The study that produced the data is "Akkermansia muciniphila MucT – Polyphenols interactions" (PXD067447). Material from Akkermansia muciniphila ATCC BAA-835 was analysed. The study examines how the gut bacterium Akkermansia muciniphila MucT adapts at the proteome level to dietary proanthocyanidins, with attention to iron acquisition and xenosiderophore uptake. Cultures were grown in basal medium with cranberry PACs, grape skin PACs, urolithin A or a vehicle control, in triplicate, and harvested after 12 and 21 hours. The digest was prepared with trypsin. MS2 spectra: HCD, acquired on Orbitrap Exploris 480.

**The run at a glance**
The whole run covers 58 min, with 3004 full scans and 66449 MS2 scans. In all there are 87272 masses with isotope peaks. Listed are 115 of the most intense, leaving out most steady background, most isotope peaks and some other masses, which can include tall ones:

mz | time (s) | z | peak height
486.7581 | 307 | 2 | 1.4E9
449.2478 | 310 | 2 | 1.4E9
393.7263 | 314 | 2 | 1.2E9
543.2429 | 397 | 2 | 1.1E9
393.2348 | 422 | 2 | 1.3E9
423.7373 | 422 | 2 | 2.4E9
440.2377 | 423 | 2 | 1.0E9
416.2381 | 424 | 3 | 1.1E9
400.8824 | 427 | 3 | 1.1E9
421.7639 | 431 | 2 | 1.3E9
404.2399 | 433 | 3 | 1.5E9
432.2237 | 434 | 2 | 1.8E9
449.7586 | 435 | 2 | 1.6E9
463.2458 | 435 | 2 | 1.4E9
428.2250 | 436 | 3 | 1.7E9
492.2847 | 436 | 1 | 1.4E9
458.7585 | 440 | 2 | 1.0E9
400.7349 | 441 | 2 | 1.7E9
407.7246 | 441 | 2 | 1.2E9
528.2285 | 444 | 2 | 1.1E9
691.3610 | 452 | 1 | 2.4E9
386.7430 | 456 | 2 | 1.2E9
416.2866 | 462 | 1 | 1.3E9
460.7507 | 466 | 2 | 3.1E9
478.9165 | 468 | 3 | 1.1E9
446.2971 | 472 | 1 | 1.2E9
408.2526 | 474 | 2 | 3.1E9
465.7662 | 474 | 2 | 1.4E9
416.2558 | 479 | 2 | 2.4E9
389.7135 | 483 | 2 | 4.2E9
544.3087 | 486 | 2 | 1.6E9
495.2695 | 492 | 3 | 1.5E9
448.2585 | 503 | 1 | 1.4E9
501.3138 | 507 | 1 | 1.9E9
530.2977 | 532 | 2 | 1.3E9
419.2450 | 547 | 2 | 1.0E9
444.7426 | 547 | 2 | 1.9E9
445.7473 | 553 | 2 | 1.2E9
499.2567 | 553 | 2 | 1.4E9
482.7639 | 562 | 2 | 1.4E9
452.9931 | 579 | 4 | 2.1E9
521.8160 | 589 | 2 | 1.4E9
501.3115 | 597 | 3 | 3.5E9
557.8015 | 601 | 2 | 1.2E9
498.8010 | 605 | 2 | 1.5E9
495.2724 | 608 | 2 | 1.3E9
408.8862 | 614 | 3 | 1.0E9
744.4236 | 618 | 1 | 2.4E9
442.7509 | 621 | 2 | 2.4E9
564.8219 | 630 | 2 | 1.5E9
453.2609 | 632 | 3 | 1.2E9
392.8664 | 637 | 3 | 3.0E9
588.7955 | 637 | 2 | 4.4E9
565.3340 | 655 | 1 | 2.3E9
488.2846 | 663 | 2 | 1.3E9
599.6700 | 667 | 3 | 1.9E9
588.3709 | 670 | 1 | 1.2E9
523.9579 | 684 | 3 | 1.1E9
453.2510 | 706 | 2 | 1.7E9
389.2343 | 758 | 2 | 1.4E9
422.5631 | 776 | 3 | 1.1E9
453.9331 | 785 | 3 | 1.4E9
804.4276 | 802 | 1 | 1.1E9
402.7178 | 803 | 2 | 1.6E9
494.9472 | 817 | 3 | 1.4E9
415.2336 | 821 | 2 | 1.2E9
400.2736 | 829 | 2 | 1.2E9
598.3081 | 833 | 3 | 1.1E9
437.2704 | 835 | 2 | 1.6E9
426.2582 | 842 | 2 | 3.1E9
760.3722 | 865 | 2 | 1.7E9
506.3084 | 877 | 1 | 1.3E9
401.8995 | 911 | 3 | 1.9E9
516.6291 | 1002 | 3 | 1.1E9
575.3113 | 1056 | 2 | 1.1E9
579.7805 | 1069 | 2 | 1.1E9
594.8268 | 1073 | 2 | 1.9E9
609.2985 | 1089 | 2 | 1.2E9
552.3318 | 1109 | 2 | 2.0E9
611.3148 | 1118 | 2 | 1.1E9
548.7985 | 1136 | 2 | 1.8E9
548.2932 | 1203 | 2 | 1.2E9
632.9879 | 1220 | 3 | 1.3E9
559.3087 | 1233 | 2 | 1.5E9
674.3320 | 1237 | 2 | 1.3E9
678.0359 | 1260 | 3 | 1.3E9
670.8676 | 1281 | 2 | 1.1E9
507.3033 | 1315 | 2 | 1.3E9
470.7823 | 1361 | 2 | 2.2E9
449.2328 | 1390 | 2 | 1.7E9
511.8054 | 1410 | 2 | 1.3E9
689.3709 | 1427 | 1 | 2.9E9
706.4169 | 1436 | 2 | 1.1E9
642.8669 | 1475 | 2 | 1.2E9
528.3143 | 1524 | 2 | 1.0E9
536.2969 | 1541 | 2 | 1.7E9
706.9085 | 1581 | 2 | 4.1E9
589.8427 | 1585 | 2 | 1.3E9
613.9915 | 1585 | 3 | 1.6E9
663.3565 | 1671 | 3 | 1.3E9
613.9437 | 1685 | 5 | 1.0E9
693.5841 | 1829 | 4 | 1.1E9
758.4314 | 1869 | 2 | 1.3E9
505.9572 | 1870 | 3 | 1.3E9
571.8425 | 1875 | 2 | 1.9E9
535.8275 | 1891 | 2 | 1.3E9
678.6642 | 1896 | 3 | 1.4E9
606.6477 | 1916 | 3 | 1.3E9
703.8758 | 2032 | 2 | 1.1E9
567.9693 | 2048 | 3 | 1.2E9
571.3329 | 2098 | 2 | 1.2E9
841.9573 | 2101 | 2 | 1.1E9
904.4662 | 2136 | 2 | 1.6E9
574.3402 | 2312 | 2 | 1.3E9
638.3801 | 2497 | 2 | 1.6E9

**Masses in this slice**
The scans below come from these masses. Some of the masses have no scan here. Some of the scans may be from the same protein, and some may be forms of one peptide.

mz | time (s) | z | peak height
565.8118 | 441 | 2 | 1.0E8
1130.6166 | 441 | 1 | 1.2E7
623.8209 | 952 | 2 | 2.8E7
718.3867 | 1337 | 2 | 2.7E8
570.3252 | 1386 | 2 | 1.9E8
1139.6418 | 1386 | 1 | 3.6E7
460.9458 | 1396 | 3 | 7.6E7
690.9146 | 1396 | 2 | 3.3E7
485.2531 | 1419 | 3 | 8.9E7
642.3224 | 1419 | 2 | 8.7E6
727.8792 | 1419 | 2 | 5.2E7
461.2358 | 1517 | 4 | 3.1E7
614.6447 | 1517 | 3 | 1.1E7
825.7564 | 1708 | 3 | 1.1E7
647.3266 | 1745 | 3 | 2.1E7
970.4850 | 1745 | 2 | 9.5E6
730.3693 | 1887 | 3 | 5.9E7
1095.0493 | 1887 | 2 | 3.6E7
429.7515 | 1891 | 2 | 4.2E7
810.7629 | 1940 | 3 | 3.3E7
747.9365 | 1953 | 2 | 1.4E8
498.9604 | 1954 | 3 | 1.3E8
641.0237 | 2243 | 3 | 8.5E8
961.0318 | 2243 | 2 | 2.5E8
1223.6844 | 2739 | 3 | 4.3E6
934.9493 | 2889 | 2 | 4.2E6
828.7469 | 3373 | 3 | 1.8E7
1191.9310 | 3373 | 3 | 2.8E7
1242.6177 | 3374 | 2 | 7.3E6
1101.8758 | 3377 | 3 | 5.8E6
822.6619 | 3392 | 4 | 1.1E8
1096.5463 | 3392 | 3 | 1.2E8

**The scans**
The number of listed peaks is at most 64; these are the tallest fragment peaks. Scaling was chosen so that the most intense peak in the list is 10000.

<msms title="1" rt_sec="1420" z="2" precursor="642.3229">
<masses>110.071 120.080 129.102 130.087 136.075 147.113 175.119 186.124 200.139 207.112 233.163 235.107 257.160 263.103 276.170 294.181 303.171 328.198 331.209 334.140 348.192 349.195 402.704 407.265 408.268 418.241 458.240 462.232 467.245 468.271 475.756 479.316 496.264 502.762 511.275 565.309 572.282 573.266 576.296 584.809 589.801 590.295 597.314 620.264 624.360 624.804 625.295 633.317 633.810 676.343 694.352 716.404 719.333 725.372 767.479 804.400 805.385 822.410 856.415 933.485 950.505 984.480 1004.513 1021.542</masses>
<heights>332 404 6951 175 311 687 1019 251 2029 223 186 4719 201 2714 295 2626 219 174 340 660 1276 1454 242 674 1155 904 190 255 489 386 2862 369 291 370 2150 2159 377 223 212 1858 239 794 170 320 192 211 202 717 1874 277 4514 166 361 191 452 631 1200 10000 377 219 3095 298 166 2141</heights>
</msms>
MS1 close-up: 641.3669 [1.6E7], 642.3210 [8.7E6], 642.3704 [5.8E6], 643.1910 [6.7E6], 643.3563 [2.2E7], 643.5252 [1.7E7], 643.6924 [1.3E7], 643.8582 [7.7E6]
Top candidate: DFAKQEFSGVR
ID confidence: 0.99
Ion assignments: 120.080 [imm F], 175.119 [y1], 200.139 [internal-AK], 235.107 [a2], 257.160 [y2-NH3], 263.103 [b2], 328.198 [internal-AKQ], 331.209 [y3], 334.140 [b3], 402.704 [y7-H2O²⁺], 418.241 [y4], 462.232 [b4], 467.245 [y8-NH3²⁺], 475.756 [y8²⁺], 502.762 [y9-NH3²⁺], 511.275 [y9²⁺], 565.309 [y5], 572.282 [b5-H2O], 573.266 [b5-NH3], 576.296 [y10-NH3²⁺], 584.809 [y10²⁺], 590.295 [b5], 633.317 [prec-H2O²⁺], 633.810 [prec-NH3²⁺], 676.343 [y6-H2O], 694.352 [y6], 719.333 [b6], 804.400 [y7-H2O], 805.385 [y7-NH3], 822.410 [y7], 933.485 [y8-NH3], 950.505 [y8], 1004.513 [y9-NH3], 1021.542 [y9]

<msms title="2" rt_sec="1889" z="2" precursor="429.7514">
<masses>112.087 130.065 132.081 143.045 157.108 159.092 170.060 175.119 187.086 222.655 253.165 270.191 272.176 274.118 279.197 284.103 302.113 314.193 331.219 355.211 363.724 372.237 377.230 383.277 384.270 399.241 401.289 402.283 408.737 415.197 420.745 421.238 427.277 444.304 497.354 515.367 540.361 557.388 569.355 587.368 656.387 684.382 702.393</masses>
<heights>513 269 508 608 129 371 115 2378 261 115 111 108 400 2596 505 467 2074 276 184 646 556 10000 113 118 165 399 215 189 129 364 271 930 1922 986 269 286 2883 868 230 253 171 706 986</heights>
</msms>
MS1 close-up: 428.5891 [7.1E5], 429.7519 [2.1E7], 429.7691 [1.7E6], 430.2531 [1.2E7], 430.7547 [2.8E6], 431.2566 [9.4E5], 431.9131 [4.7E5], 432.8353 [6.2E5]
Top candidate: no peptide assigned

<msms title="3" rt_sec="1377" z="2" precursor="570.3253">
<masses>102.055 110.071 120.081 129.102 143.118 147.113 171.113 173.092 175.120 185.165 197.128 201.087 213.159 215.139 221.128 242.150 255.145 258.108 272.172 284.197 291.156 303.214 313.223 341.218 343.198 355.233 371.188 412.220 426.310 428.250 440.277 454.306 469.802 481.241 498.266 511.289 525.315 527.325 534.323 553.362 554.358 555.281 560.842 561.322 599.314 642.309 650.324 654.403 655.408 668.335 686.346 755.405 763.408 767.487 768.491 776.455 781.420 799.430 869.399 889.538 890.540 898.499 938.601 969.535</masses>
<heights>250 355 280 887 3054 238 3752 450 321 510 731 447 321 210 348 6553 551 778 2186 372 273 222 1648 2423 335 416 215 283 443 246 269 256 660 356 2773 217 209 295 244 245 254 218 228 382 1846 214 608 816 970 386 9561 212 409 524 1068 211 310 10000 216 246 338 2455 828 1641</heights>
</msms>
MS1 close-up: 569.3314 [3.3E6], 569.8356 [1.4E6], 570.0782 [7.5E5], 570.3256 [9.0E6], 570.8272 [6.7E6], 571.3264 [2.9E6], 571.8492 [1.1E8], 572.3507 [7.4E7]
Top candidate: GLAVISTPEPR
ID confidence: 0.99
Ion assignments: 102.055 [imm E], 143.118 [a2], 171.113 [b2], 175.120 [y1], 185.165 [internal-VI-CO], 213.159 [internal-VI], 242.150 [b3], 255.145 [y2-NH3], 272.172 [y2], 284.197 [internal-LAV], 291.156 [y5-H2O²⁺], 313.223 [a4], 341.218 [b4], 426.310 [a5], 454.306 [b5], 481.241 [y4-NH3], 498.266 [y4], 561.322 [prec-H2O²⁺], 599.314 [y5], 668.335 [y6-H2O], 686.346 [y6], 781.420 [y7-H2O], 799.430 [y7], 898.499 [y8], 969.535 [y9]

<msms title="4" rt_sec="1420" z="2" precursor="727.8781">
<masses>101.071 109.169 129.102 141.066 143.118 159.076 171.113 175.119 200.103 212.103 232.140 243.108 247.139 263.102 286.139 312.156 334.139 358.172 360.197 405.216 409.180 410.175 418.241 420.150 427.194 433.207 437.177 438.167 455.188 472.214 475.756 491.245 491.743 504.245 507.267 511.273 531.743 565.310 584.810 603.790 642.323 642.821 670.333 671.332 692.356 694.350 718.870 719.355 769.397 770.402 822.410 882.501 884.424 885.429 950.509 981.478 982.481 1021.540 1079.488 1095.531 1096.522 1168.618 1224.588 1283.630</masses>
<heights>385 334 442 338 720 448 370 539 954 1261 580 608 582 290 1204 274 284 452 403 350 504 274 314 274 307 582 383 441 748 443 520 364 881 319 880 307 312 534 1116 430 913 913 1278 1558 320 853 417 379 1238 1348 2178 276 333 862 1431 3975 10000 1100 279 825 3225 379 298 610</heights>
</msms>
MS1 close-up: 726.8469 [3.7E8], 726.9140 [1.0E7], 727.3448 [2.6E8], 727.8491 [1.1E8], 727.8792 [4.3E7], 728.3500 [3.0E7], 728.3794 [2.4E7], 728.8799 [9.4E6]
Top candidate: AVDFAKQEFSGVR via the M+1 peak
ID confidence: 0.99
Ion assignments: 101.071 [imm Q], 143.118 [a2], 171.113 [b2], 175.119 [y1], 286.139 [b3], 334.139 [internal-DFA], 405.216 [a4], 418.241 [y4], 433.207 [b4], 475.756 [y8²⁺], 504.245 [b5], 511.273 [y9²⁺], 565.310 [y5], 584.810 [y10²⁺], 642.323 [y11²⁺], 642.821 [y11²⁺+i], 694.350 [y6], 718.870 [prec-NH3²⁺], 822.410 [y7], 950.509 [y8], 1021.540 [y9], 1168.618 [y10], 1283.630 [y11]

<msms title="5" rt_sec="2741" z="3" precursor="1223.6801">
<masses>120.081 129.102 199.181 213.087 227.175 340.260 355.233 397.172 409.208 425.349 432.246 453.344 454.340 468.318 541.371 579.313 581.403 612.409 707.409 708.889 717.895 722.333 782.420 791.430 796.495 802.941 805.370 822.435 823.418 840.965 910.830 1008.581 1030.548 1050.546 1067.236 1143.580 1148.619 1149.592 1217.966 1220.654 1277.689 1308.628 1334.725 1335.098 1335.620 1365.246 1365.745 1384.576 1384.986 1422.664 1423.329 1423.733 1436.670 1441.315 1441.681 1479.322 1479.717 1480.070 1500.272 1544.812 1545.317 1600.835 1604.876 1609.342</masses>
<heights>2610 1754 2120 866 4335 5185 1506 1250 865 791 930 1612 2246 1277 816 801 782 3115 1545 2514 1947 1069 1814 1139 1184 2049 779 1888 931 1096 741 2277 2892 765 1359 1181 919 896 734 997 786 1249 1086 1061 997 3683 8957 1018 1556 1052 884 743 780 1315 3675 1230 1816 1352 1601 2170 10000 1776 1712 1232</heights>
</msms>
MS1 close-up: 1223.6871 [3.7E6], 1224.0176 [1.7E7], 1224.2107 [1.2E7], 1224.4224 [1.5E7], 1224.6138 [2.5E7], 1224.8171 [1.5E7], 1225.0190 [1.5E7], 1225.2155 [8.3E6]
Top candidate: LILIQPFDPSTVHDIGRAINESKLNLNPLVEGR
ID confidence: 0.60
Ion assignments: 120.081 [imm F], 199.181 [a2], 227.175 [b2], 340.260 [b3], 425.349 [a4], 453.344 [b4], 581.403 [b5], 1365.246 [y25²⁺], 1365.745 [y25²⁺+i], 1544.812 [y28²⁺]

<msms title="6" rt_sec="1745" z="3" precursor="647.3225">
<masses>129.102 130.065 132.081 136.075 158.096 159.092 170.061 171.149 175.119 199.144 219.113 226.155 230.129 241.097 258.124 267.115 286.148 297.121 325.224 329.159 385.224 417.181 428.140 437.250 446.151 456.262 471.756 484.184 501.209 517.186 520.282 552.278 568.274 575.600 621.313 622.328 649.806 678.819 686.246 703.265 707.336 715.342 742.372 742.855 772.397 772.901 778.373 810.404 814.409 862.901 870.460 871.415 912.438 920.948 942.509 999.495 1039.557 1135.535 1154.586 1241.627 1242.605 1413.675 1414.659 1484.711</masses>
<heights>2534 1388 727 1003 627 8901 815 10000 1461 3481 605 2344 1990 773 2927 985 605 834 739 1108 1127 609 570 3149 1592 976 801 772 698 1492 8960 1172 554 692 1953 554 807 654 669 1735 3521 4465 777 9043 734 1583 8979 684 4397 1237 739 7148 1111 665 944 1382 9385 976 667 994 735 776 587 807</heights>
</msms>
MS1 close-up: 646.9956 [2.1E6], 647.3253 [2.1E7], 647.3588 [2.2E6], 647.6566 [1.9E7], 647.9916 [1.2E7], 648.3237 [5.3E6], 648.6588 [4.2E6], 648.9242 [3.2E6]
Top candidate: VVWAAGDSDPKVYDYVR
ID confidence: 0.99
Ion assignments: 136.075 [imm Y], 159.092 [imm W], 171.149 [a2], 175.119 [y1], 199.144 [b2], 226.155 [internal-PK], 230.129 [internal-WA-CO], 258.124 [internal-WA], 325.224 [internal-PKV], 329.159 [internal-WAA], 385.224 [b3], 437.250 [y3], 456.262 [b4], 471.756 [y7²⁺], 520.282 [y8²⁺], 552.278 [y4], 621.313 [y10²⁺], 678.819 [y11²⁺], 707.336 [y12²⁺], 715.342 [y5], 742.855 [y13²⁺], 778.373 [y14²⁺], 814.409 [y6], 862.901 [y15-NH3²⁺], 871.415 [y15²⁺], 912.438 [y16-NH3²⁺], 920.948 [y16²⁺], 942.509 [y7], 1039.557 [y8], 1154.586 [y9], 1241.627 [y10], 1413.675 [y12], 1484.711 [y13]

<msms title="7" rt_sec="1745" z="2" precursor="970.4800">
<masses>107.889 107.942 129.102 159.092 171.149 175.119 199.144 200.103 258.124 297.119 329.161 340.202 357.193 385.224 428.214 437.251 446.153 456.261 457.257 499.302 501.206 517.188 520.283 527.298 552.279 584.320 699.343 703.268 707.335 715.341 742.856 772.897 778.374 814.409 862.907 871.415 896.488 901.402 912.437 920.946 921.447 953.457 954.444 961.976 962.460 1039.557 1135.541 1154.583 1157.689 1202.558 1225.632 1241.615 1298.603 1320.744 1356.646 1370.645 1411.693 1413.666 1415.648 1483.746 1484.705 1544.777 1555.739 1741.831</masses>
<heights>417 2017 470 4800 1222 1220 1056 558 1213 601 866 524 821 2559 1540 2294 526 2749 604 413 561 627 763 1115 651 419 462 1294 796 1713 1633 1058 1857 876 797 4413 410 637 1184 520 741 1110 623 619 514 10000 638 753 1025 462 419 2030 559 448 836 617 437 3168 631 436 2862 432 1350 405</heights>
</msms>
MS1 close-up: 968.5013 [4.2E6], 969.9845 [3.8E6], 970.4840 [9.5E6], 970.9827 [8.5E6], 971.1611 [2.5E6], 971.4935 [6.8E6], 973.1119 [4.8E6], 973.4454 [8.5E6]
Same neutral mass as scan 6, at another charge and at about the same time. Shared peaks include scan 6's y10, y12, y12²⁺, y13, y13²⁺, y14²⁺, y15²⁺ and y16²⁺.
Top candidate: VVWAAGDSDPKVYDYVR
ID confidence: 0.99
Ion assignments: 159.092 [imm W], 171.149 [a2], 175.119 [y1], 199.144 [b2], 200.103 [internal-AAG], 258.124 [internal-WA], 329.161 [internal-WAA], 357.193 [internal-VWA], 385.224 [b3], 428.214 [internal-SDPK], 437.251 [y3], 456.261 [b4], 499.302 [a5], 520.283 [y8²⁺], 527.298 [b5], 552.279 [y4], 584.320 [b6], 699.343 [b7], 707.335 [y12²⁺], 715.341 [y5], 742.856 [y13²⁺], 778.374 [y14²⁺], 814.409 [y6], 862.907 [y15-NH3²⁺], 871.415 [y15²⁺], 901.402 [b9], 912.437 [y16-NH3²⁺], 920.946 [y16²⁺], 921.447 [y16²⁺+i], 961.976 [prec-NH3²⁺], 1039.557 [y8], 1154.583 [y9], 1225.632 [b12], 1241.615 [y10], 1356.646 [y11], 1413.666 [y12], 1484.705 [y13], 1555.739 [y14], 1741.831 [y15]

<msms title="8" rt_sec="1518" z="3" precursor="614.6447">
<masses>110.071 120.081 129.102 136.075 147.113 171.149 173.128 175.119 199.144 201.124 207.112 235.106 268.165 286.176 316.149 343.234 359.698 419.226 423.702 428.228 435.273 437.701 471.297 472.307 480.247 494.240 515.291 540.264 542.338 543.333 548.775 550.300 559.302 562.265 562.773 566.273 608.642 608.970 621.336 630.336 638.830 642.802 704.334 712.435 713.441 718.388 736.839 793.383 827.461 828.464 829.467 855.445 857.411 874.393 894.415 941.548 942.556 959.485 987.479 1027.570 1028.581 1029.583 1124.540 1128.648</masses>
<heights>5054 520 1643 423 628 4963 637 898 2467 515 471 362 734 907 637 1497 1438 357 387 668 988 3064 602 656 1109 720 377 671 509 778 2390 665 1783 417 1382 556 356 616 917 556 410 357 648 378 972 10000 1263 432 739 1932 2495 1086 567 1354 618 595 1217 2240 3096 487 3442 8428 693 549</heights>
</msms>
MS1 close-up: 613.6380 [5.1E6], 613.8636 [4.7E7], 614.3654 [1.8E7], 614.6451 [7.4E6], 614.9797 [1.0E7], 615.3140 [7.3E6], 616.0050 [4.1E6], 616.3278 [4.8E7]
Top candidate: FFRDHGNIHPADFLR
ID confidence: 0.99
Ion assignments: 110.071 [imm H], 120.081 [imm F], 175.119 [y1], 359.698 [y6²⁺], 419.226 [y7-H2O²⁺], 428.228 [y7²⁺], 435.273 [y3], 437.701 [b7²⁺], 494.240 [b8²⁺], 550.300 [y4], 562.773 [b9²⁺], 566.273 [b4], 608.642 [prec-H2O³⁺], 608.970 [prec-NH3³⁺], 621.336 [y5], 638.830 [y11²⁺], 704.334 [b12²⁺], 718.388 [y6], 855.445 [y7], 874.393 [b7], 959.485 [a8], 987.479 [b8], 1124.540 [b9]

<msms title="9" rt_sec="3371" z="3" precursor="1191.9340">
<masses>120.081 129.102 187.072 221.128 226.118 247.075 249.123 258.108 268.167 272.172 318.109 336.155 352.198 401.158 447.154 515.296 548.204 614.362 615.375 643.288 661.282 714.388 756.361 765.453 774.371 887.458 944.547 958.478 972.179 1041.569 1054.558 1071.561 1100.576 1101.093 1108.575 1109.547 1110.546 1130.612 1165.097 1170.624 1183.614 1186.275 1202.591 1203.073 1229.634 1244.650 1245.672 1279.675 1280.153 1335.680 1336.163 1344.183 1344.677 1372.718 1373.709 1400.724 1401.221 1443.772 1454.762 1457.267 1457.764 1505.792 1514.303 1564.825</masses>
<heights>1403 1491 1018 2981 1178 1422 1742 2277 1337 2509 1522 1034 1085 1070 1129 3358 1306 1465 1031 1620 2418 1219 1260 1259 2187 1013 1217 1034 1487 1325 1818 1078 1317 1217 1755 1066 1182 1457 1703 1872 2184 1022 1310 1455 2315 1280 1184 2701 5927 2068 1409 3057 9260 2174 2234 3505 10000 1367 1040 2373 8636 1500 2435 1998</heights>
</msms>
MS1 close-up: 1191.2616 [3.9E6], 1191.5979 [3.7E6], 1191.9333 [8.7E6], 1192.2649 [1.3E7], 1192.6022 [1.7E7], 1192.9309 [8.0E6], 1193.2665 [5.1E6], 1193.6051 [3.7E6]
Top candidate: MDAETLLLETEESMLKAVDFAKQEFSGVRTGK
ID confidence: 0.90
Ion assignments: 120.081 [imm F], 129.102 [y1-H2O], 247.075 [b2], 318.109 [b3], 447.154 [b4], 548.204 [b5], 643.288 [b6-H2O], 661.282 [b6], 756.361 [b7-H2O], 774.371 [b7], 887.458 [b8], 1108.575 [y10], 1186.275 [prec-NH3³⁺], 1335.680 [y24-NH3²⁺], 1344.183 [y24²⁺], 1344.677 [y24²⁺+i], 1400.724 [y25²⁺], 1401.221 [y25²⁺+i], 1454.762 [y13], 1457.267 [y26²⁺]
Another precursor seems to contribute: DAAFPLVNEIVPTSDPDEAFAGANWCLLVGSVPR, 3+, precursor 1190.93. Ions: 187.072 [b2], 258.108 [b3], 272.172 [y2], 515.296 [y5], 614.362 [y6], 714.388 [b7]

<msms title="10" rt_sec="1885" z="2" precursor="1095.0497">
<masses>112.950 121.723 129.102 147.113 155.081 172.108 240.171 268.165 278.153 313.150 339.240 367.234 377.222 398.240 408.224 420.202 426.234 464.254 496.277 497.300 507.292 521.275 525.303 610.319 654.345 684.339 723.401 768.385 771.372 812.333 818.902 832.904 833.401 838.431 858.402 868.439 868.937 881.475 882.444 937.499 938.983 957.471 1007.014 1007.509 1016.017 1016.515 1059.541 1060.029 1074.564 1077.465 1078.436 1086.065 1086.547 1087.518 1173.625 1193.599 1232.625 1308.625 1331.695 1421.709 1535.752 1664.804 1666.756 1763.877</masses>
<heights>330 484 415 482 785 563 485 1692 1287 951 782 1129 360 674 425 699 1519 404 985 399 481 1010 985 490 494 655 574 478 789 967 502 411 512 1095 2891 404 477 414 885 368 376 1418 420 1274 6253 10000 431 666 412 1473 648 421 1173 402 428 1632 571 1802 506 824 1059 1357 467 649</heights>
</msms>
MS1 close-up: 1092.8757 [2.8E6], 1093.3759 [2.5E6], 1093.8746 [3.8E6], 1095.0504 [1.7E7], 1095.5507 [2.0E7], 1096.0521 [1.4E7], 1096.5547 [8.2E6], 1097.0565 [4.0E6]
Top candidate: ASPGLVENLDVHVSSYGSVMK
ID confidence: 0.99
Ion assignments: 129.102 [y1-H2O], 147.113 [y1], 155.081 [internal-PG], 268.165 [internal-PGL], 278.153 [y2], 313.150 [b4], 367.234 [internal-PGLV], 377.222 [y3], 398.240 [a5], 408.224 [b5-H2O], 426.234 [b5], 464.254 [y4], 496.277 [internal-PGLVE], 507.292 [b6-H2O], 521.275 [y5], 525.303 [b6], 610.319 [internal-PGLVEN], 654.345 [b7], 684.339 [y6], 768.385 [b8], 771.372 [y7], 832.904 [y15²⁺], 833.401 [y15²⁺+i], 858.402 [y8], 881.475 [b9], 882.444 [y16²⁺], 938.983 [y17²⁺], 957.471 [y9], 1007.014 [y19-H2O²⁺], 1007.509 [y19-NH3²⁺], 1016.017 [y19²⁺], 1016.515 [y19²⁺+i], 1193.599 [y11], 1232.625 [b12], 1308.625 [y12], 1331.695 [b13], 1421.709 [y13], 1535.752 [y14], 1664.804 [y15], 1763.877 [y16]

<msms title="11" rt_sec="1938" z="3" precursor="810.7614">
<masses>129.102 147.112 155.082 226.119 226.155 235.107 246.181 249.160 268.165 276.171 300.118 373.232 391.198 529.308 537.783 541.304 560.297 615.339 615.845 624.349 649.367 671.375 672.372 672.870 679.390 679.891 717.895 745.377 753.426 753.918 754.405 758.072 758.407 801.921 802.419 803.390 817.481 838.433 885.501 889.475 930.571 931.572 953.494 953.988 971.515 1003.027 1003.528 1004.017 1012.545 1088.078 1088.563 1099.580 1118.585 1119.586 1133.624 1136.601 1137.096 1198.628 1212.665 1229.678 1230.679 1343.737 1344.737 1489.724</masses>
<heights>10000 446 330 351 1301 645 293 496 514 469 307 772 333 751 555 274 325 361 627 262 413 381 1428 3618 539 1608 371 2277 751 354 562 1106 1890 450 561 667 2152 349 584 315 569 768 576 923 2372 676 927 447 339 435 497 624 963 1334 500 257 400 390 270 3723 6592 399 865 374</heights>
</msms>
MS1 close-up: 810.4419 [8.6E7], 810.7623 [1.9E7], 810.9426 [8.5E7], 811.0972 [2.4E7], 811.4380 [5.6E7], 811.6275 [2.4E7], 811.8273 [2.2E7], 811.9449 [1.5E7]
Compared with scan 10, the neutral mass is about 241.18 Da heavier. The peaks in common include scan 10's y1. Shifted by that mass, divided by the ion's charge: that scan's y7 to 1012.545 (y9 here), y8 to 1099.580 (y10 here), y9 to 1198.628 (y11 here), y15²⁺ to 953.494 (y17²⁺ here), y16²⁺ to 1003.027 (y18²⁺ here).
Top candidate: ASPGLVENLDVHVSSYGSVMKLK
ID confidence: 0.90
Ion assignments: 129.102 [y1-H2O], 147.112 [y1], 717.895 [y13²⁺], 758.072 [y21³⁺], 758.407 [y21³⁺+i], 953.494 [y17²⁺], 953.988 [y17²⁺+i], 1003.027 [y18²⁺], 1003.528 [y18²⁺+i], 1012.545 [y9], 1088.078 [y20²⁺], 1099.580 [y10], 1136.601 [y21²⁺], 1137.096 [y21²⁺+i], 1198.628 [y11]
Another precursor seems to contribute: DFKPSDLPPYTLVK, 2+, precursor 810.44. Ions: 246.181 [y2], 391.198 [b3], 803.390 [b7], 817.481 [y7], 930.571 [y8], 1229.678 [y11]

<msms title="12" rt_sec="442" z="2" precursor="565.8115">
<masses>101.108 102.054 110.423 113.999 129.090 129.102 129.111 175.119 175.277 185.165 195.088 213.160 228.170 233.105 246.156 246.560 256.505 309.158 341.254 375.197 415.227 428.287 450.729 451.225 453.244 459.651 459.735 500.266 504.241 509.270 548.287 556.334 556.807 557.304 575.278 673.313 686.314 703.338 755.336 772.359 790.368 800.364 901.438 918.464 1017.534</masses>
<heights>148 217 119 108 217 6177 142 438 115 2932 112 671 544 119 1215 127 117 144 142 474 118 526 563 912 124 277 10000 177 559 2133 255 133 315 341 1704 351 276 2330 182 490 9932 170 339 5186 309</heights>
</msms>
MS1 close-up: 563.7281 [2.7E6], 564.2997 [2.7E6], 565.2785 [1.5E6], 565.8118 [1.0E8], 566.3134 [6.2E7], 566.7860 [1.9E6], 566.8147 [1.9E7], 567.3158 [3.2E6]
Top candidate: LVKSQAEEAR
ID confidence: 0.99
Ion assignments: 101.108 [imm K], 102.054 [imm E], 175.119 [y1], 185.165 [a2], 213.160 [b2], 228.170 [internal-VK], 246.156 [y2], 341.254 [b3], 375.197 [y3], 415.227 [internal-KSQA], 428.287 [b4], 450.729 [y8-H2O²⁺], 451.225 [y8-NH3²⁺], 459.735 [y8²⁺], 500.266 [y9-H2O²⁺], 504.241 [y4], 509.270 [y9²⁺], 556.807 [prec-H2O²⁺], 557.304 [prec-NH3²⁺], 575.278 [y5], 686.314 [y6-NH3], 703.338 [y6], 772.359 [y7-H2O], 790.368 [y7], 901.438 [y8-NH3], 918.464 [y8], 1017.534 [y9]

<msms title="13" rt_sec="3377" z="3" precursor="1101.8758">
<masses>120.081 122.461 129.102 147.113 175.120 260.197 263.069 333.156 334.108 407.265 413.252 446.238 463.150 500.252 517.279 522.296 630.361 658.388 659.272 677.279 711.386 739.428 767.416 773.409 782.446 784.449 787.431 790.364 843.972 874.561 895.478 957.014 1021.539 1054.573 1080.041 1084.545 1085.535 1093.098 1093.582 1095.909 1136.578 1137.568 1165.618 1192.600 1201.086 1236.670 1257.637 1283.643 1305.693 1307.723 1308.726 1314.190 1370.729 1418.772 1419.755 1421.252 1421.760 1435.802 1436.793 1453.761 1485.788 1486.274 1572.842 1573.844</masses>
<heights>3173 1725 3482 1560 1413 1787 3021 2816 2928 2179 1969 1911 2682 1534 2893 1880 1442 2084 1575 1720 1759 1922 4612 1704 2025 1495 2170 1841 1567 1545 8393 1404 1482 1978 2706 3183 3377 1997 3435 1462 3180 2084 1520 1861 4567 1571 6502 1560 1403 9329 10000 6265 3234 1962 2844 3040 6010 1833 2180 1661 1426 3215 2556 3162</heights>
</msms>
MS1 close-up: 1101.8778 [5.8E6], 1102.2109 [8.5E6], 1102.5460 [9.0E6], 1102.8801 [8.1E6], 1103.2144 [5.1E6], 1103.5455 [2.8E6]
Top candidate: M(ox)DAETLLLETEESMLKAVDFAKQEFSGVR
ID confidence: 0.90
Ion assignments: 120.081 [imm F], 175.120 [y1], 263.069 [b2], 334.108 [b3], 463.150 [b4], 659.272 [b6-H2O], 677.279 [b6], 790.364 [b7], 957.014 [y17²⁺], 1021.539 [y9], 1136.578 [y20²⁺], 1201.086 [y21²⁺], 1257.637 [y22²⁺], 1283.643 [y11], 1314.190 [y23²⁺], 1370.729 [y24²⁺], 1421.252 [y25²⁺], 1421.760 [y25²⁺+i], 1453.761 [y13], 1485.788 [y26²⁺]

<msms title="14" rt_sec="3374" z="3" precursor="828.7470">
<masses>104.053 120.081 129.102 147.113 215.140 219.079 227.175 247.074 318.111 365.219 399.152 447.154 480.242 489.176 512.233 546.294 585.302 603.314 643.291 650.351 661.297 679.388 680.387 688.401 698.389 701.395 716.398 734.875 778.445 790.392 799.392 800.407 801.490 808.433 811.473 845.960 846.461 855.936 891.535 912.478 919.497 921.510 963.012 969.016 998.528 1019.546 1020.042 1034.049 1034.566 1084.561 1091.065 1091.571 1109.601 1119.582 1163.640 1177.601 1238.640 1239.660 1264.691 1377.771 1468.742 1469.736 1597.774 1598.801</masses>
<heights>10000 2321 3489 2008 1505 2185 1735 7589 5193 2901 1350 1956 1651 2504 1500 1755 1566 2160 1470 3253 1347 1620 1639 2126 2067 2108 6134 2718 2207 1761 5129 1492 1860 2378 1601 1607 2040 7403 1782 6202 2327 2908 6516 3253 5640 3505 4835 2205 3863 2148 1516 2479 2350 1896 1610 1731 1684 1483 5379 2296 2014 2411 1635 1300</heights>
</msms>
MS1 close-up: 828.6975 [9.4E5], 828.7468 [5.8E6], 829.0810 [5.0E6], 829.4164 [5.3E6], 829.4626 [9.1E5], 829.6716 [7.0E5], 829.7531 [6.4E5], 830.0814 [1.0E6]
Relative to scan 9, the neutral mass is about 1089.56 Da lighter. Recurring here: that scan's b2, b3 and b4. Moved by the same mass, divided by the ion's charge: scan 9's y24²⁺ to 799.392 (y14²⁺ here), y25²⁺ to 855.936 (y15²⁺ here), y26²⁺ to 912.478 (y16²⁺ here).
Top candidate: MDAETLLLETEESMLKAVDFAK
ID confidence: 0.99
Ion assignments: 104.053 [imm M], 120.081 [imm F], 129.102 [y1-H2O], 147.113 [y1], 215.140 [internal-TL], 219.079 [a2], 227.175 [internal-LL], 247.074 [b2], 318.111 [b3], 365.219 [y3], 447.154 [b4], 480.242 [y4], 546.294 [y10-H2O²⁺], 650.351 [y6], 734.875 [y13²⁺], 778.445 [y7], 790.392 [y14-H2O²⁺], 799.392 [y14²⁺], 855.936 [y15²⁺], 891.535 [y8], 912.478 [y16²⁺], 969.016 [y17²⁺], 1019.546 [y18²⁺], 1020.042 [y18²⁺+i], 1109.601 [y10], 1119.582 [y20²⁺], 1238.640 [y11], 1468.742 [y13], 1469.736 [y13+i], 1597.774 [y14]

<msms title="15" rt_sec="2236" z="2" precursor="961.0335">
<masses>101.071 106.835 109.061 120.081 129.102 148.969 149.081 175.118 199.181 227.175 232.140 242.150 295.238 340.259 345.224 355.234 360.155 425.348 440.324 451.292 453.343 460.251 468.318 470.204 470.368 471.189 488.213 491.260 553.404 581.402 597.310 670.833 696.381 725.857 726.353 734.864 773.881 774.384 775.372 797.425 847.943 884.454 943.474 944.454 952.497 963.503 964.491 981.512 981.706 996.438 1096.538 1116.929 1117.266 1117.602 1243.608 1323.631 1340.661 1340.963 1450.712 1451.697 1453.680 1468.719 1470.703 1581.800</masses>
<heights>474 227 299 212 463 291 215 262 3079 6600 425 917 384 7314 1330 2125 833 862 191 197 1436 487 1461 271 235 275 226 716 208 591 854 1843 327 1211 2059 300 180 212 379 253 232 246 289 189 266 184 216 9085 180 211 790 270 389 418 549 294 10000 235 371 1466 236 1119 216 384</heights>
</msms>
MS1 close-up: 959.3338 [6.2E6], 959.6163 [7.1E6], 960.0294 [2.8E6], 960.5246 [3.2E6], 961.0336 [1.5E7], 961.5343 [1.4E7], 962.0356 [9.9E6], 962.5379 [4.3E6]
Top candidate: LILIQPFDPSTVHDIGR
ID confidence: 0.99
Ion assignments: 101.071 [imm Q], 120.081 [imm F], 175.118 [y1], 199.181 [a2], 227.175 [b2], 232.140 [y2], 242.150 [internal-IQ], 340.259 [b3], 345.224 [y3], 355.234 [internal-LIQ], 360.155 [internal-PFD], 425.348 [a4], 453.343 [b4], 460.251 [y4], 468.318 [internal-ILIQ], 488.213 [internal-QPFD], 491.260 [y9²⁺], 553.404 [a5], 581.402 [b5], 597.310 [y5], 670.833 [y12²⁺], 696.381 [y6], 725.857 [y13-H2O²⁺], 726.353 [y13-NH3²⁺], 734.864 [y13²⁺], 797.425 [y7], 847.943 [y15²⁺], 884.454 [y8], 963.503 [y9-H2O], 964.491 [y9-NH3], 981.512 [y9], 1096.538 [y10], 1243.608 [y11], 1323.631 [y12-NH3], 1340.661 [y12], 1450.712 [y13-H2O], 1451.697 [y13-NH3], 1468.719 [y13], 1581.800 [y14]

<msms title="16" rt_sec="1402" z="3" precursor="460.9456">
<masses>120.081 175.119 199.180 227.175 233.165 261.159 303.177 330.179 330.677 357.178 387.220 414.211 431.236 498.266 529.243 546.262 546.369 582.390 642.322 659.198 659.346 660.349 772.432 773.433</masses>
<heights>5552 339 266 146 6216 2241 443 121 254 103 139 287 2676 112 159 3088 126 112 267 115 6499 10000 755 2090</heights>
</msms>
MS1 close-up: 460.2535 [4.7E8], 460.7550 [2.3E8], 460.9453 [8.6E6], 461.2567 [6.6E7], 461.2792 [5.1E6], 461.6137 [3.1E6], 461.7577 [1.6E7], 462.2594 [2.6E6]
Against scan 3, this peptide measures about 241.18 Da heavier. Shared peaks include that scan's y1 and y4. Shifted by that mass: that scan's b4 to 582.390 (b6 here).
Top candidate: LKGLAVISTPEPR
ID confidence: 0.90
Ion assignments: 175.119 [y1], 233.165 [b5-H2O²⁺], 498.266 [y4], 582.390 [b6]
Another precursor seems to contribute: FLLDQGAR, 2+, precursor 460.25. Ions: 261.159 [b2], 303.177 [y3], 431.236 [y4], 546.262 [y5], 659.346 [y6], 772.432 [y7]

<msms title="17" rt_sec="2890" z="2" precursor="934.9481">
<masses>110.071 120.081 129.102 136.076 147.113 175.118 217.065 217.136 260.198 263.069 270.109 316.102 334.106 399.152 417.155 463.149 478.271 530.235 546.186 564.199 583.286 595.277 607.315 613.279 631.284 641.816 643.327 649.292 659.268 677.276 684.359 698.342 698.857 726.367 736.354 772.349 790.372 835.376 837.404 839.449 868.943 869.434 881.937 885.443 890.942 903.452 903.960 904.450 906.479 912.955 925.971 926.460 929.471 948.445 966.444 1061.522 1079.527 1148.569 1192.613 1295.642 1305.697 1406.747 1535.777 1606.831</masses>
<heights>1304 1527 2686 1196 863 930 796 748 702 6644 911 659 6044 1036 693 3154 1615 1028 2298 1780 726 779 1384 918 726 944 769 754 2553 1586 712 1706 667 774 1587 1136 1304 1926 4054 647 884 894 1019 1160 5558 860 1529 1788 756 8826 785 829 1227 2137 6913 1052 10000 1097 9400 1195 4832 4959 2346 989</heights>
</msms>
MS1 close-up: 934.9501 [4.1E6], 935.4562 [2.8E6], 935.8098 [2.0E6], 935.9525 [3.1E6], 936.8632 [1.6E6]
Against scan 13, the neutral mass is about 1434.72 Da lighter. Shared peaks include scan 13's b2, b3, b4, b6 and b7.
Top candidate: M(ox)DAETLLLETEESMLK
ID confidence: 0.99
Ion assignments: 129.102 [y1-H2O], 147.113 [y1], 260.198 [y2], 263.069 [b2], 270.109 [b3-CH4SO], 334.106 [b3], 399.152 [b4-CH4SO], 463.149 [b4], 478.271 [y4], 546.186 [b5-H2O], 564.199 [b5], 607.315 [y5], 613.279 [b6-CH4SO], 659.268 [b6-H2O], 677.276 [b6], 726.367 [b7-CH4SO], 736.354 [y6], 772.349 [b7-H2O], 790.372 [b7], 837.404 [y7], 839.449 [b8-CH4SO], 885.443 [b8-H2O], 903.452 [b8], 948.445 [y8-H2O], 966.444 [y8], 1061.522 [y9-H2O], 1079.527 [y9], 1192.613 [y10], 1305.697 [y11], 1406.747 [y12], 1535.777 [y13], 1606.831 [y14]

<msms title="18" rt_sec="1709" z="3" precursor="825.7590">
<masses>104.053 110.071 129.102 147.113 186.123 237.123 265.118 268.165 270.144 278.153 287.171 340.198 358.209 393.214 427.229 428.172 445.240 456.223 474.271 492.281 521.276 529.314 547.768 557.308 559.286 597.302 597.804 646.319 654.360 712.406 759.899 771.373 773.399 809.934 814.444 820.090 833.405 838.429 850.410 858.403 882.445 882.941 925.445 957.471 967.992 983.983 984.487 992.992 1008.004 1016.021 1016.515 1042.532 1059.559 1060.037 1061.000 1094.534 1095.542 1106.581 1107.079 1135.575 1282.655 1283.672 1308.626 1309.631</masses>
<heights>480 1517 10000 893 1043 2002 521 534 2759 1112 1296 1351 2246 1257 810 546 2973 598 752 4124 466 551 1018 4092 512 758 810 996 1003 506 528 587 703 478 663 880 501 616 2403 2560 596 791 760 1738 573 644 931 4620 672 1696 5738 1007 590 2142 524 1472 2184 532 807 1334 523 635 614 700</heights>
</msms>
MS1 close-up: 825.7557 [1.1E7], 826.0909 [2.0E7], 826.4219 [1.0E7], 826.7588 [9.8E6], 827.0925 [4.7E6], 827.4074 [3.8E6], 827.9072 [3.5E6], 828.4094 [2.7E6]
Relative to scan 10, the neutral mass is about 286.17 Da heavier. The peaks in common include scan 10's y1, y2, y5, y7, y8, y9, y12 and y19²⁺. Shifted by that mass: that scan's b5 to 712.406 (b8 here).
Top candidate: TGKASPGLVENLDVHVSSYGSVMK
ID confidence: 0.99
Ion assignments: 104.053 [imm M], 110.071 [imm H], 129.102 [y1-H2O], 147.113 [y1], 268.165 [internal-PGL], 270.144 [b3-NH3], 278.153 [y2], 287.171 [b3], 340.198 [b4-H2O], 358.209 [b4], 427.229 [b5-H2O], 445.240 [b5], 521.276 [y5], 547.768 [y10²⁺], 597.302 [y11²⁺], 597.804 [y11²⁺+i], 712.406 [b8], 759.899 [b15²⁺], 771.373 [y7], 858.403 [y8], 957.471 [y9], 1016.021 [y19²⁺], 1094.534 [y10], 1282.655 [b13], 1308.626 [y12], 1309.631 [y12+i]

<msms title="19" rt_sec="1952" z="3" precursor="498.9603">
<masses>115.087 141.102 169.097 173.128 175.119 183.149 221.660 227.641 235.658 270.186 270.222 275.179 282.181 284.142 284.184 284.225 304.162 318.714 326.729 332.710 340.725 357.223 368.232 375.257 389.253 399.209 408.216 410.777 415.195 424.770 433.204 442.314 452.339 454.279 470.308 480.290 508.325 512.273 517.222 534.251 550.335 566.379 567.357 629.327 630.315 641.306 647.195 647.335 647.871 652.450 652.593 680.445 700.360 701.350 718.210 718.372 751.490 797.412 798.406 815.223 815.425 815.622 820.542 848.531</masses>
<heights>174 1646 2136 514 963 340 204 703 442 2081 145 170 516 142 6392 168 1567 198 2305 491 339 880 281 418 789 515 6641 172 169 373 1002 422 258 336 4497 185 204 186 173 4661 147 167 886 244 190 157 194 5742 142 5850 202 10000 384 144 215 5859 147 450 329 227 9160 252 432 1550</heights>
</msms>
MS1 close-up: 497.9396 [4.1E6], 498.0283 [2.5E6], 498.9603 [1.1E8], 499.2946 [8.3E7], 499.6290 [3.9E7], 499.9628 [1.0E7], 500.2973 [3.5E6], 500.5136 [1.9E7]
Top candidate: SIRLPIPALTEER
ID confidence: 0.99
Ion assignments: 141.102 [internal-PA-CO], 169.097 [internal-PA], 173.128 [a2], 175.119 [y1], 235.658 [b4²⁺], 275.179 [b5-H2O²⁺], 282.181 [internal-IPA], 284.184 [b5²⁺], 304.162 [y2], 340.725 [b6²⁺], 357.223 [b3], 389.253 [b7²⁺], 399.209 [y7-H2O²⁺], 408.216 [y7²⁺], 415.195 [y3-H2O], 424.770 [b8²⁺], 433.204 [y3], 442.314 [a4], 470.308 [b4], 512.273 [internal-PALTE], 517.222 [y4-NH3], 534.251 [y4], 550.335 [b5-NH3], 567.357 [b5], 629.327 [y5-H2O], 630.315 [y5-NH3], 647.335 [y5], 647.871 [y11²⁺], 652.450 [a6], 680.445 [b6], 700.360 [y6-H2O], 701.350 [y6-NH3], 718.372 [y6], 797.412 [y7-H2O], 798.406 [y7-NH3], 815.425 [y7], 820.542 [a8], 848.531 [b8]

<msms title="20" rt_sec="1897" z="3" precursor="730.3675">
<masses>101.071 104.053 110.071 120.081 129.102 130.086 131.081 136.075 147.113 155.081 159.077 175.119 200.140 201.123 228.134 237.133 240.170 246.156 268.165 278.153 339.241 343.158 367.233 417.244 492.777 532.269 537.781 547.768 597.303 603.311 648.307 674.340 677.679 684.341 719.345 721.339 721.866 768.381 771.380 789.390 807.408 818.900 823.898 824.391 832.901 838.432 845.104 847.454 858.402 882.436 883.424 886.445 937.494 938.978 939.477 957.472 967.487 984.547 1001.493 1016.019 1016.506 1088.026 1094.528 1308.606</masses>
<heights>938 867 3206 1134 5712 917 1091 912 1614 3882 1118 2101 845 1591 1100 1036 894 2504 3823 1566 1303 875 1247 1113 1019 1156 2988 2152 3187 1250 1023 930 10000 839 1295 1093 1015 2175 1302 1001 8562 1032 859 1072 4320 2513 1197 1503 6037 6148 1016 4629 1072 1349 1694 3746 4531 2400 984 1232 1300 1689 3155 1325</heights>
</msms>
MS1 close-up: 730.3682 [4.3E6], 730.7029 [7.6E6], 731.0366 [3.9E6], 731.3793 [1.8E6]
Same neutral mass as scan 10, in a different charge state and at about the same time. The peaks in common include scan 10's y2, y6, y8, y9, y15²⁺, y16²⁺, y17²⁺ and y19²⁺.
Top candidate: ASPGLVENLDVHVSSYGSVMK
ID confidence: 0.99
Ion assignments: 104.053 [imm M], 110.071 [imm H], 129.102 [y1-H2O], 130.086 [y1-NH3], 131.081 [a2], 136.075 [imm Y], 147.113 [y1], 155.081 [internal-PG], 159.077 [b2], 228.134 [a3], 237.133 [internal-VH], 268.165 [internal-PGL], 278.153 [y2], 367.233 [internal-PGLV], 547.768 [y10²⁺], 597.303 [y11²⁺], 677.679 [y19³⁺], 684.341 [y6], 823.898 [y15-H2O²⁺], 824.391 [y15-NH3²⁺], 832.901 [y15²⁺], 858.402 [y8], 882.436 [y16²⁺], 938.978 [y17²⁺], 939.477 [y17²⁺+i], 957.472 [y9], 967.487 [y18²⁺], 1016.019 [y19²⁺], 1094.528 [y10]

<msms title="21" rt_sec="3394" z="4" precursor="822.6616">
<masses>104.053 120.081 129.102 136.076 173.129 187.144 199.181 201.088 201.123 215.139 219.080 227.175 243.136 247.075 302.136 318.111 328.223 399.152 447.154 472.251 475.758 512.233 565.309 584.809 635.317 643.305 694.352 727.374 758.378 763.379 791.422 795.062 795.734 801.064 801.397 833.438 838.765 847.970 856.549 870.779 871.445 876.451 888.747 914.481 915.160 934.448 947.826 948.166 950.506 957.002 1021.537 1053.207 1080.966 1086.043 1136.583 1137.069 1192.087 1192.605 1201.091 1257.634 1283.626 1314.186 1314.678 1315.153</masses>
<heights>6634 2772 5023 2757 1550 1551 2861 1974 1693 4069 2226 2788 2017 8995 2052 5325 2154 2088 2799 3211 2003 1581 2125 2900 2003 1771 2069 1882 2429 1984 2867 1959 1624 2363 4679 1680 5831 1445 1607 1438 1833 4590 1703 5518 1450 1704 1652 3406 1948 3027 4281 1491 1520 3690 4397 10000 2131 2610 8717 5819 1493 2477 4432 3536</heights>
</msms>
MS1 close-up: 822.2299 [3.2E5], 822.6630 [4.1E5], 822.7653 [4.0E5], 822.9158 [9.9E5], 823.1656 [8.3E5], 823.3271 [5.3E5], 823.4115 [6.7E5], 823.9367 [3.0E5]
Relative to scan 13, the neutral mass is about 15.99 Da lighter. Shared peaks include that scan's y9, y11, y17²⁺, y21²⁺ and y22²⁺. Moved by the same mass: scan 13's b2 to 247.075, b3 to 318.111, b4 to 447.154.
Top candidate: MDAETLLLETEESMLKAVDFAKQEFSGVR
ID confidence: 0.99
Ion assignments: 104.053 [imm M], 120.081 [imm F], 187.144 [internal-TL-CO], 199.181 [internal-LL-CO], 201.088 [internal-AE], 215.139 [internal-TL], 219.080 [a2], 227.175 [internal-LL], 243.136 [internal-LE], 247.075 [b2], 302.136 [internal-AET], 318.111 [b3], 328.223 [internal-TLL], 447.154 [b4], 475.758 [y8²⁺], 565.309 [y5], 584.809 [y10²⁺], 694.352 [y6], 727.374 [y13²⁺], 791.422 [y14²⁺], 801.064 [y21³⁺], 801.397 [y21³⁺+i], 838.765 [y22³⁺], 847.970 [y15²⁺], 876.451 [y23³⁺], 947.826 [y25³⁺], 948.166 [y25³⁺+i], 950.506 [y8], 957.002 [y17²⁺], 1021.537 [y9], 1086.043 [y19²⁺], 1192.087 [y21-H2O²⁺], 1201.091 [y21²⁺], 1257.634 [y22²⁺], 1283.626 [y11]

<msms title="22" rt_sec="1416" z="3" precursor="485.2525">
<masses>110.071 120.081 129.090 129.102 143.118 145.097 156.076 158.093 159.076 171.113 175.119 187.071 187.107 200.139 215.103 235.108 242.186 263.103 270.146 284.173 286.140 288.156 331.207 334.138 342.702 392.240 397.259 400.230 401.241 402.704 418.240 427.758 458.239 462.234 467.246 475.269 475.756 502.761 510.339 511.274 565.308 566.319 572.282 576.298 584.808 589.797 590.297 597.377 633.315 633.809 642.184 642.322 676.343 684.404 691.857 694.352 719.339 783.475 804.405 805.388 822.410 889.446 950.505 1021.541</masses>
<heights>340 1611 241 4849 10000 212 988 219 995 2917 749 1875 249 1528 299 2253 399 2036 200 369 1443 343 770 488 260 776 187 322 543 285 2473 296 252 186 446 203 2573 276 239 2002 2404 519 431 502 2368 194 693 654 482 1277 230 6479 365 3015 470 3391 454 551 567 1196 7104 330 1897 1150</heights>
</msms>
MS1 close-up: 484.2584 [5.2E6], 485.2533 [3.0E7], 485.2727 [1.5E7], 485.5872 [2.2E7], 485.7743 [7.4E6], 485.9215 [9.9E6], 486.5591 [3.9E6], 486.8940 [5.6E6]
Compared with scan 1, the neutral mass is about 170.10 Da heavier. The two peak together, so the shorter may have broken off the longer in the ion source. Recurring here: scan 1's y5, y6, y7, y8, y8²⁺, y9, y9²⁺ and y10²⁺. Moved by the same mass: scan 1's b6 to 889.446 (b8 here).
Top candidate: AVDFAKQEFSGVR
ID confidence: 0.99
Ion assignments: 120.081 [imm F], 143.118 [a2], 158.093 [y1-NH3], 171.113 [b2], 175.119 [y1], 187.107 [internal-VD-CO], 200.139 [internal-AK], 215.103 [internal-VD], 235.108 [internal-FS], 263.103 [internal-DF], 286.140 [b3], 331.207 [y3], 334.138 [internal-DFA], 400.230 [y4-H2O], 402.704 [y7-H2O²⁺], 418.240 [y4], 462.234 [internal-DFAK], 467.246 [y8-NH3²⁺], 475.269 [internal-FAKQ], 475.756 [y8²⁺], 502.761 [y9-NH3²⁺], 511.274 [y9²⁺], 565.308 [y5], 576.298 [y10-NH3²⁺], 584.808 [y10²⁺], 633.315 [y11-H2O²⁺], 633.809 [y11-NH3²⁺], 642.322 [y11²⁺], 676.343 [y6-H2O], 691.857 [y12²⁺], 694.352 [y6], 804.405 [y7-H2O], 805.388 [y7-NH3], 822.410 [y7], 889.446 [b8], 950.505 [y8], 1021.541 [y9]

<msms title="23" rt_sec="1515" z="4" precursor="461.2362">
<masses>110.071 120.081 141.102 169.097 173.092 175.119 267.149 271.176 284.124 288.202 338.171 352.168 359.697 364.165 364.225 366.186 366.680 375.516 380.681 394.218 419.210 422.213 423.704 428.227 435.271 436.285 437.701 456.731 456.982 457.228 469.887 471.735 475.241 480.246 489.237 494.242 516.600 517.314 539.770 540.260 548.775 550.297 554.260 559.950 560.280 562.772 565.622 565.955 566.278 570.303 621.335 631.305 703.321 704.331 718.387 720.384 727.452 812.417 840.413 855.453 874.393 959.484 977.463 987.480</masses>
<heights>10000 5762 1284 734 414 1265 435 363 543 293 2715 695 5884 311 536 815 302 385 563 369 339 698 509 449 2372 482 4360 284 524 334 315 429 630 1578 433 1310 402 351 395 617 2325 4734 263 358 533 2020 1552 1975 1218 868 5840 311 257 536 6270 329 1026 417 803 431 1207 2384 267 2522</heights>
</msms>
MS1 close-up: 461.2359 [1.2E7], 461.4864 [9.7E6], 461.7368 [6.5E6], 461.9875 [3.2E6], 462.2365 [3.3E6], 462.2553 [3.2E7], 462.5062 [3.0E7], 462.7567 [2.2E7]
Same neutral mass as scan 8, at another charge and at about the same time. The peaks in common include scan 8's y1, y3, y4, y5, y6, y6²⁺, y7 and y7²⁺.
Top candidate: FFRDHGNIHPADFLR
ID confidence: 0.99
Ion assignments: 110.071 [imm H], 120.081 [imm F], 141.102 [internal-PA-CO], 169.097 [internal-PA], 175.119 [y1], 267.149 [a2], 271.176 [y2-NH3], 284.124 [internal-PAD], 288.202 [y2], 352.168 [b5²⁺], 359.697 [y6²⁺], 375.516 [b9³⁺], 380.681 [b6²⁺], 422.213 [internal-HGNI], 428.227 [y7²⁺], 435.271 [y3], 437.701 [b7²⁺], 456.731 [prec-H2O⁴⁺], 456.982 [prec-NH3⁴⁺], 469.887 [b12³⁺], 494.242 [b8²⁺], 516.600 [y13³⁺], 550.297 [y4], 554.260 [b9-NH3²⁺], 562.772 [b9²⁺], 565.622 [y14³⁺], 565.955 [y14³⁺+i], 566.278 [b4], 570.303 [y10²⁺], 621.335 [y5], 704.331 [b12²⁺], 718.387 [y6], 855.453 [y7], 874.393 [b7], 959.484 [a8], 987.480 [b8]

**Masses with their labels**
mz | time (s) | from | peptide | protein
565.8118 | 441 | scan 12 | LVKSQAEEAR | frr
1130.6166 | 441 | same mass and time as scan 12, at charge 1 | LVKSQAEEAR | frr
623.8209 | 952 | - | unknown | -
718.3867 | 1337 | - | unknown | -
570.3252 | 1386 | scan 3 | GLAVISTPEPR | frr
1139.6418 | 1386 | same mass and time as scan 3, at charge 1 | GLAVISTPEPR | frr
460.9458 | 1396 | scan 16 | LKGLAVISTPEPR | frr
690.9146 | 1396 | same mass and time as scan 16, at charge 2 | LKGLAVISTPEPR | frr
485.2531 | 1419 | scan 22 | AVDFAKQEFSGVR | frr
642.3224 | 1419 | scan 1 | DFAKQEFSGVR | frr
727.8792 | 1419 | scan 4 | AVDFAKQEFSGVR via the M+1 peak | frr
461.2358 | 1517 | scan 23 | FFRDHGNIHPADFLR | DUF5069 domain-containing protein (B2UNX2)
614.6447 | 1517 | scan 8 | FFRDHGNIHPADFLR | DUF5069 domain-containing protein (B2UNX2)
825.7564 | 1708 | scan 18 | TGKASPGLVENLDVHVSSYGSVMK | frr
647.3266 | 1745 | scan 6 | VVWAAGDSDPKVYDYVR | DUF5069 domain-containing protein (B2UNX2)
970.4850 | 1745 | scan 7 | VVWAAGDSDPKVYDYVR | DUF5069 domain-containing protein (B2UNX2)
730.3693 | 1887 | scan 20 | ASPGLVENLDVHVSSYGSVMK | frr
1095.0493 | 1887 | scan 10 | ASPGLVENLDVHVSSYGSVMK | frr
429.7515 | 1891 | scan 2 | unknown | -
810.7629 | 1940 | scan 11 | ASPGLVENLDVHVSSYGSVMKLK | frr
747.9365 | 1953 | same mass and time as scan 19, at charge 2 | SIRLPIPALTEER | frr
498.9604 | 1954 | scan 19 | SIRLPIPALTEER | frr
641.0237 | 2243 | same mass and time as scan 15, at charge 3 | LILIQPFDPSTVHDIGR | frr
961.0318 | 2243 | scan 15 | LILIQPFDPSTVHDIGR | frr
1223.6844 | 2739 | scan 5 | LILIQPFDPSTVHDIGRAINESKLNLNPLVEGR (uncertain) | frr, if the peptide is right
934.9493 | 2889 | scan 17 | M(ox)DAETLLLETEESMLK | frr
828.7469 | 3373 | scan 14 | MDAETLLLETEESMLKAVDFAK | frr
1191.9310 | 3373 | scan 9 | MDAETLLLETEESMLKAVDFAKQEFSGVRTGK | frr
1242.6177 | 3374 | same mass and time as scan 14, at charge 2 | MDAETLLLETEESMLKAVDFAK | frr
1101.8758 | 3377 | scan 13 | M(ox)DAETLLLETEESMLKAVDFAKQEFSGVR | frr
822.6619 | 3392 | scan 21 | MDAETLLLETEESMLKAVDFAKQEFSGVR | frr
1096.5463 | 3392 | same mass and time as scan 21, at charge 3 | MDAETLLLETEESMLKAVDFAKQEFSGVR | frr

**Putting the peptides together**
- Scans 1, 3, 4, 9, 10, 11, 12, 13, 14, 15, 16, 17, 18, 19, 20, 21 and 22: 14 peptides of Ribosome-recycling factor (frr, B2UKL9). These scans cover residues 1-83, 100-112 and 119-128 of its 188 residues. Scan 5 may belong here too.
- Scans 6, 7, 8 and 23: 2 peptides of DUF5069 domain-containing protein (Amuc_0504, B2UNX2). These scans cover residues 140-171 of its 187 residues.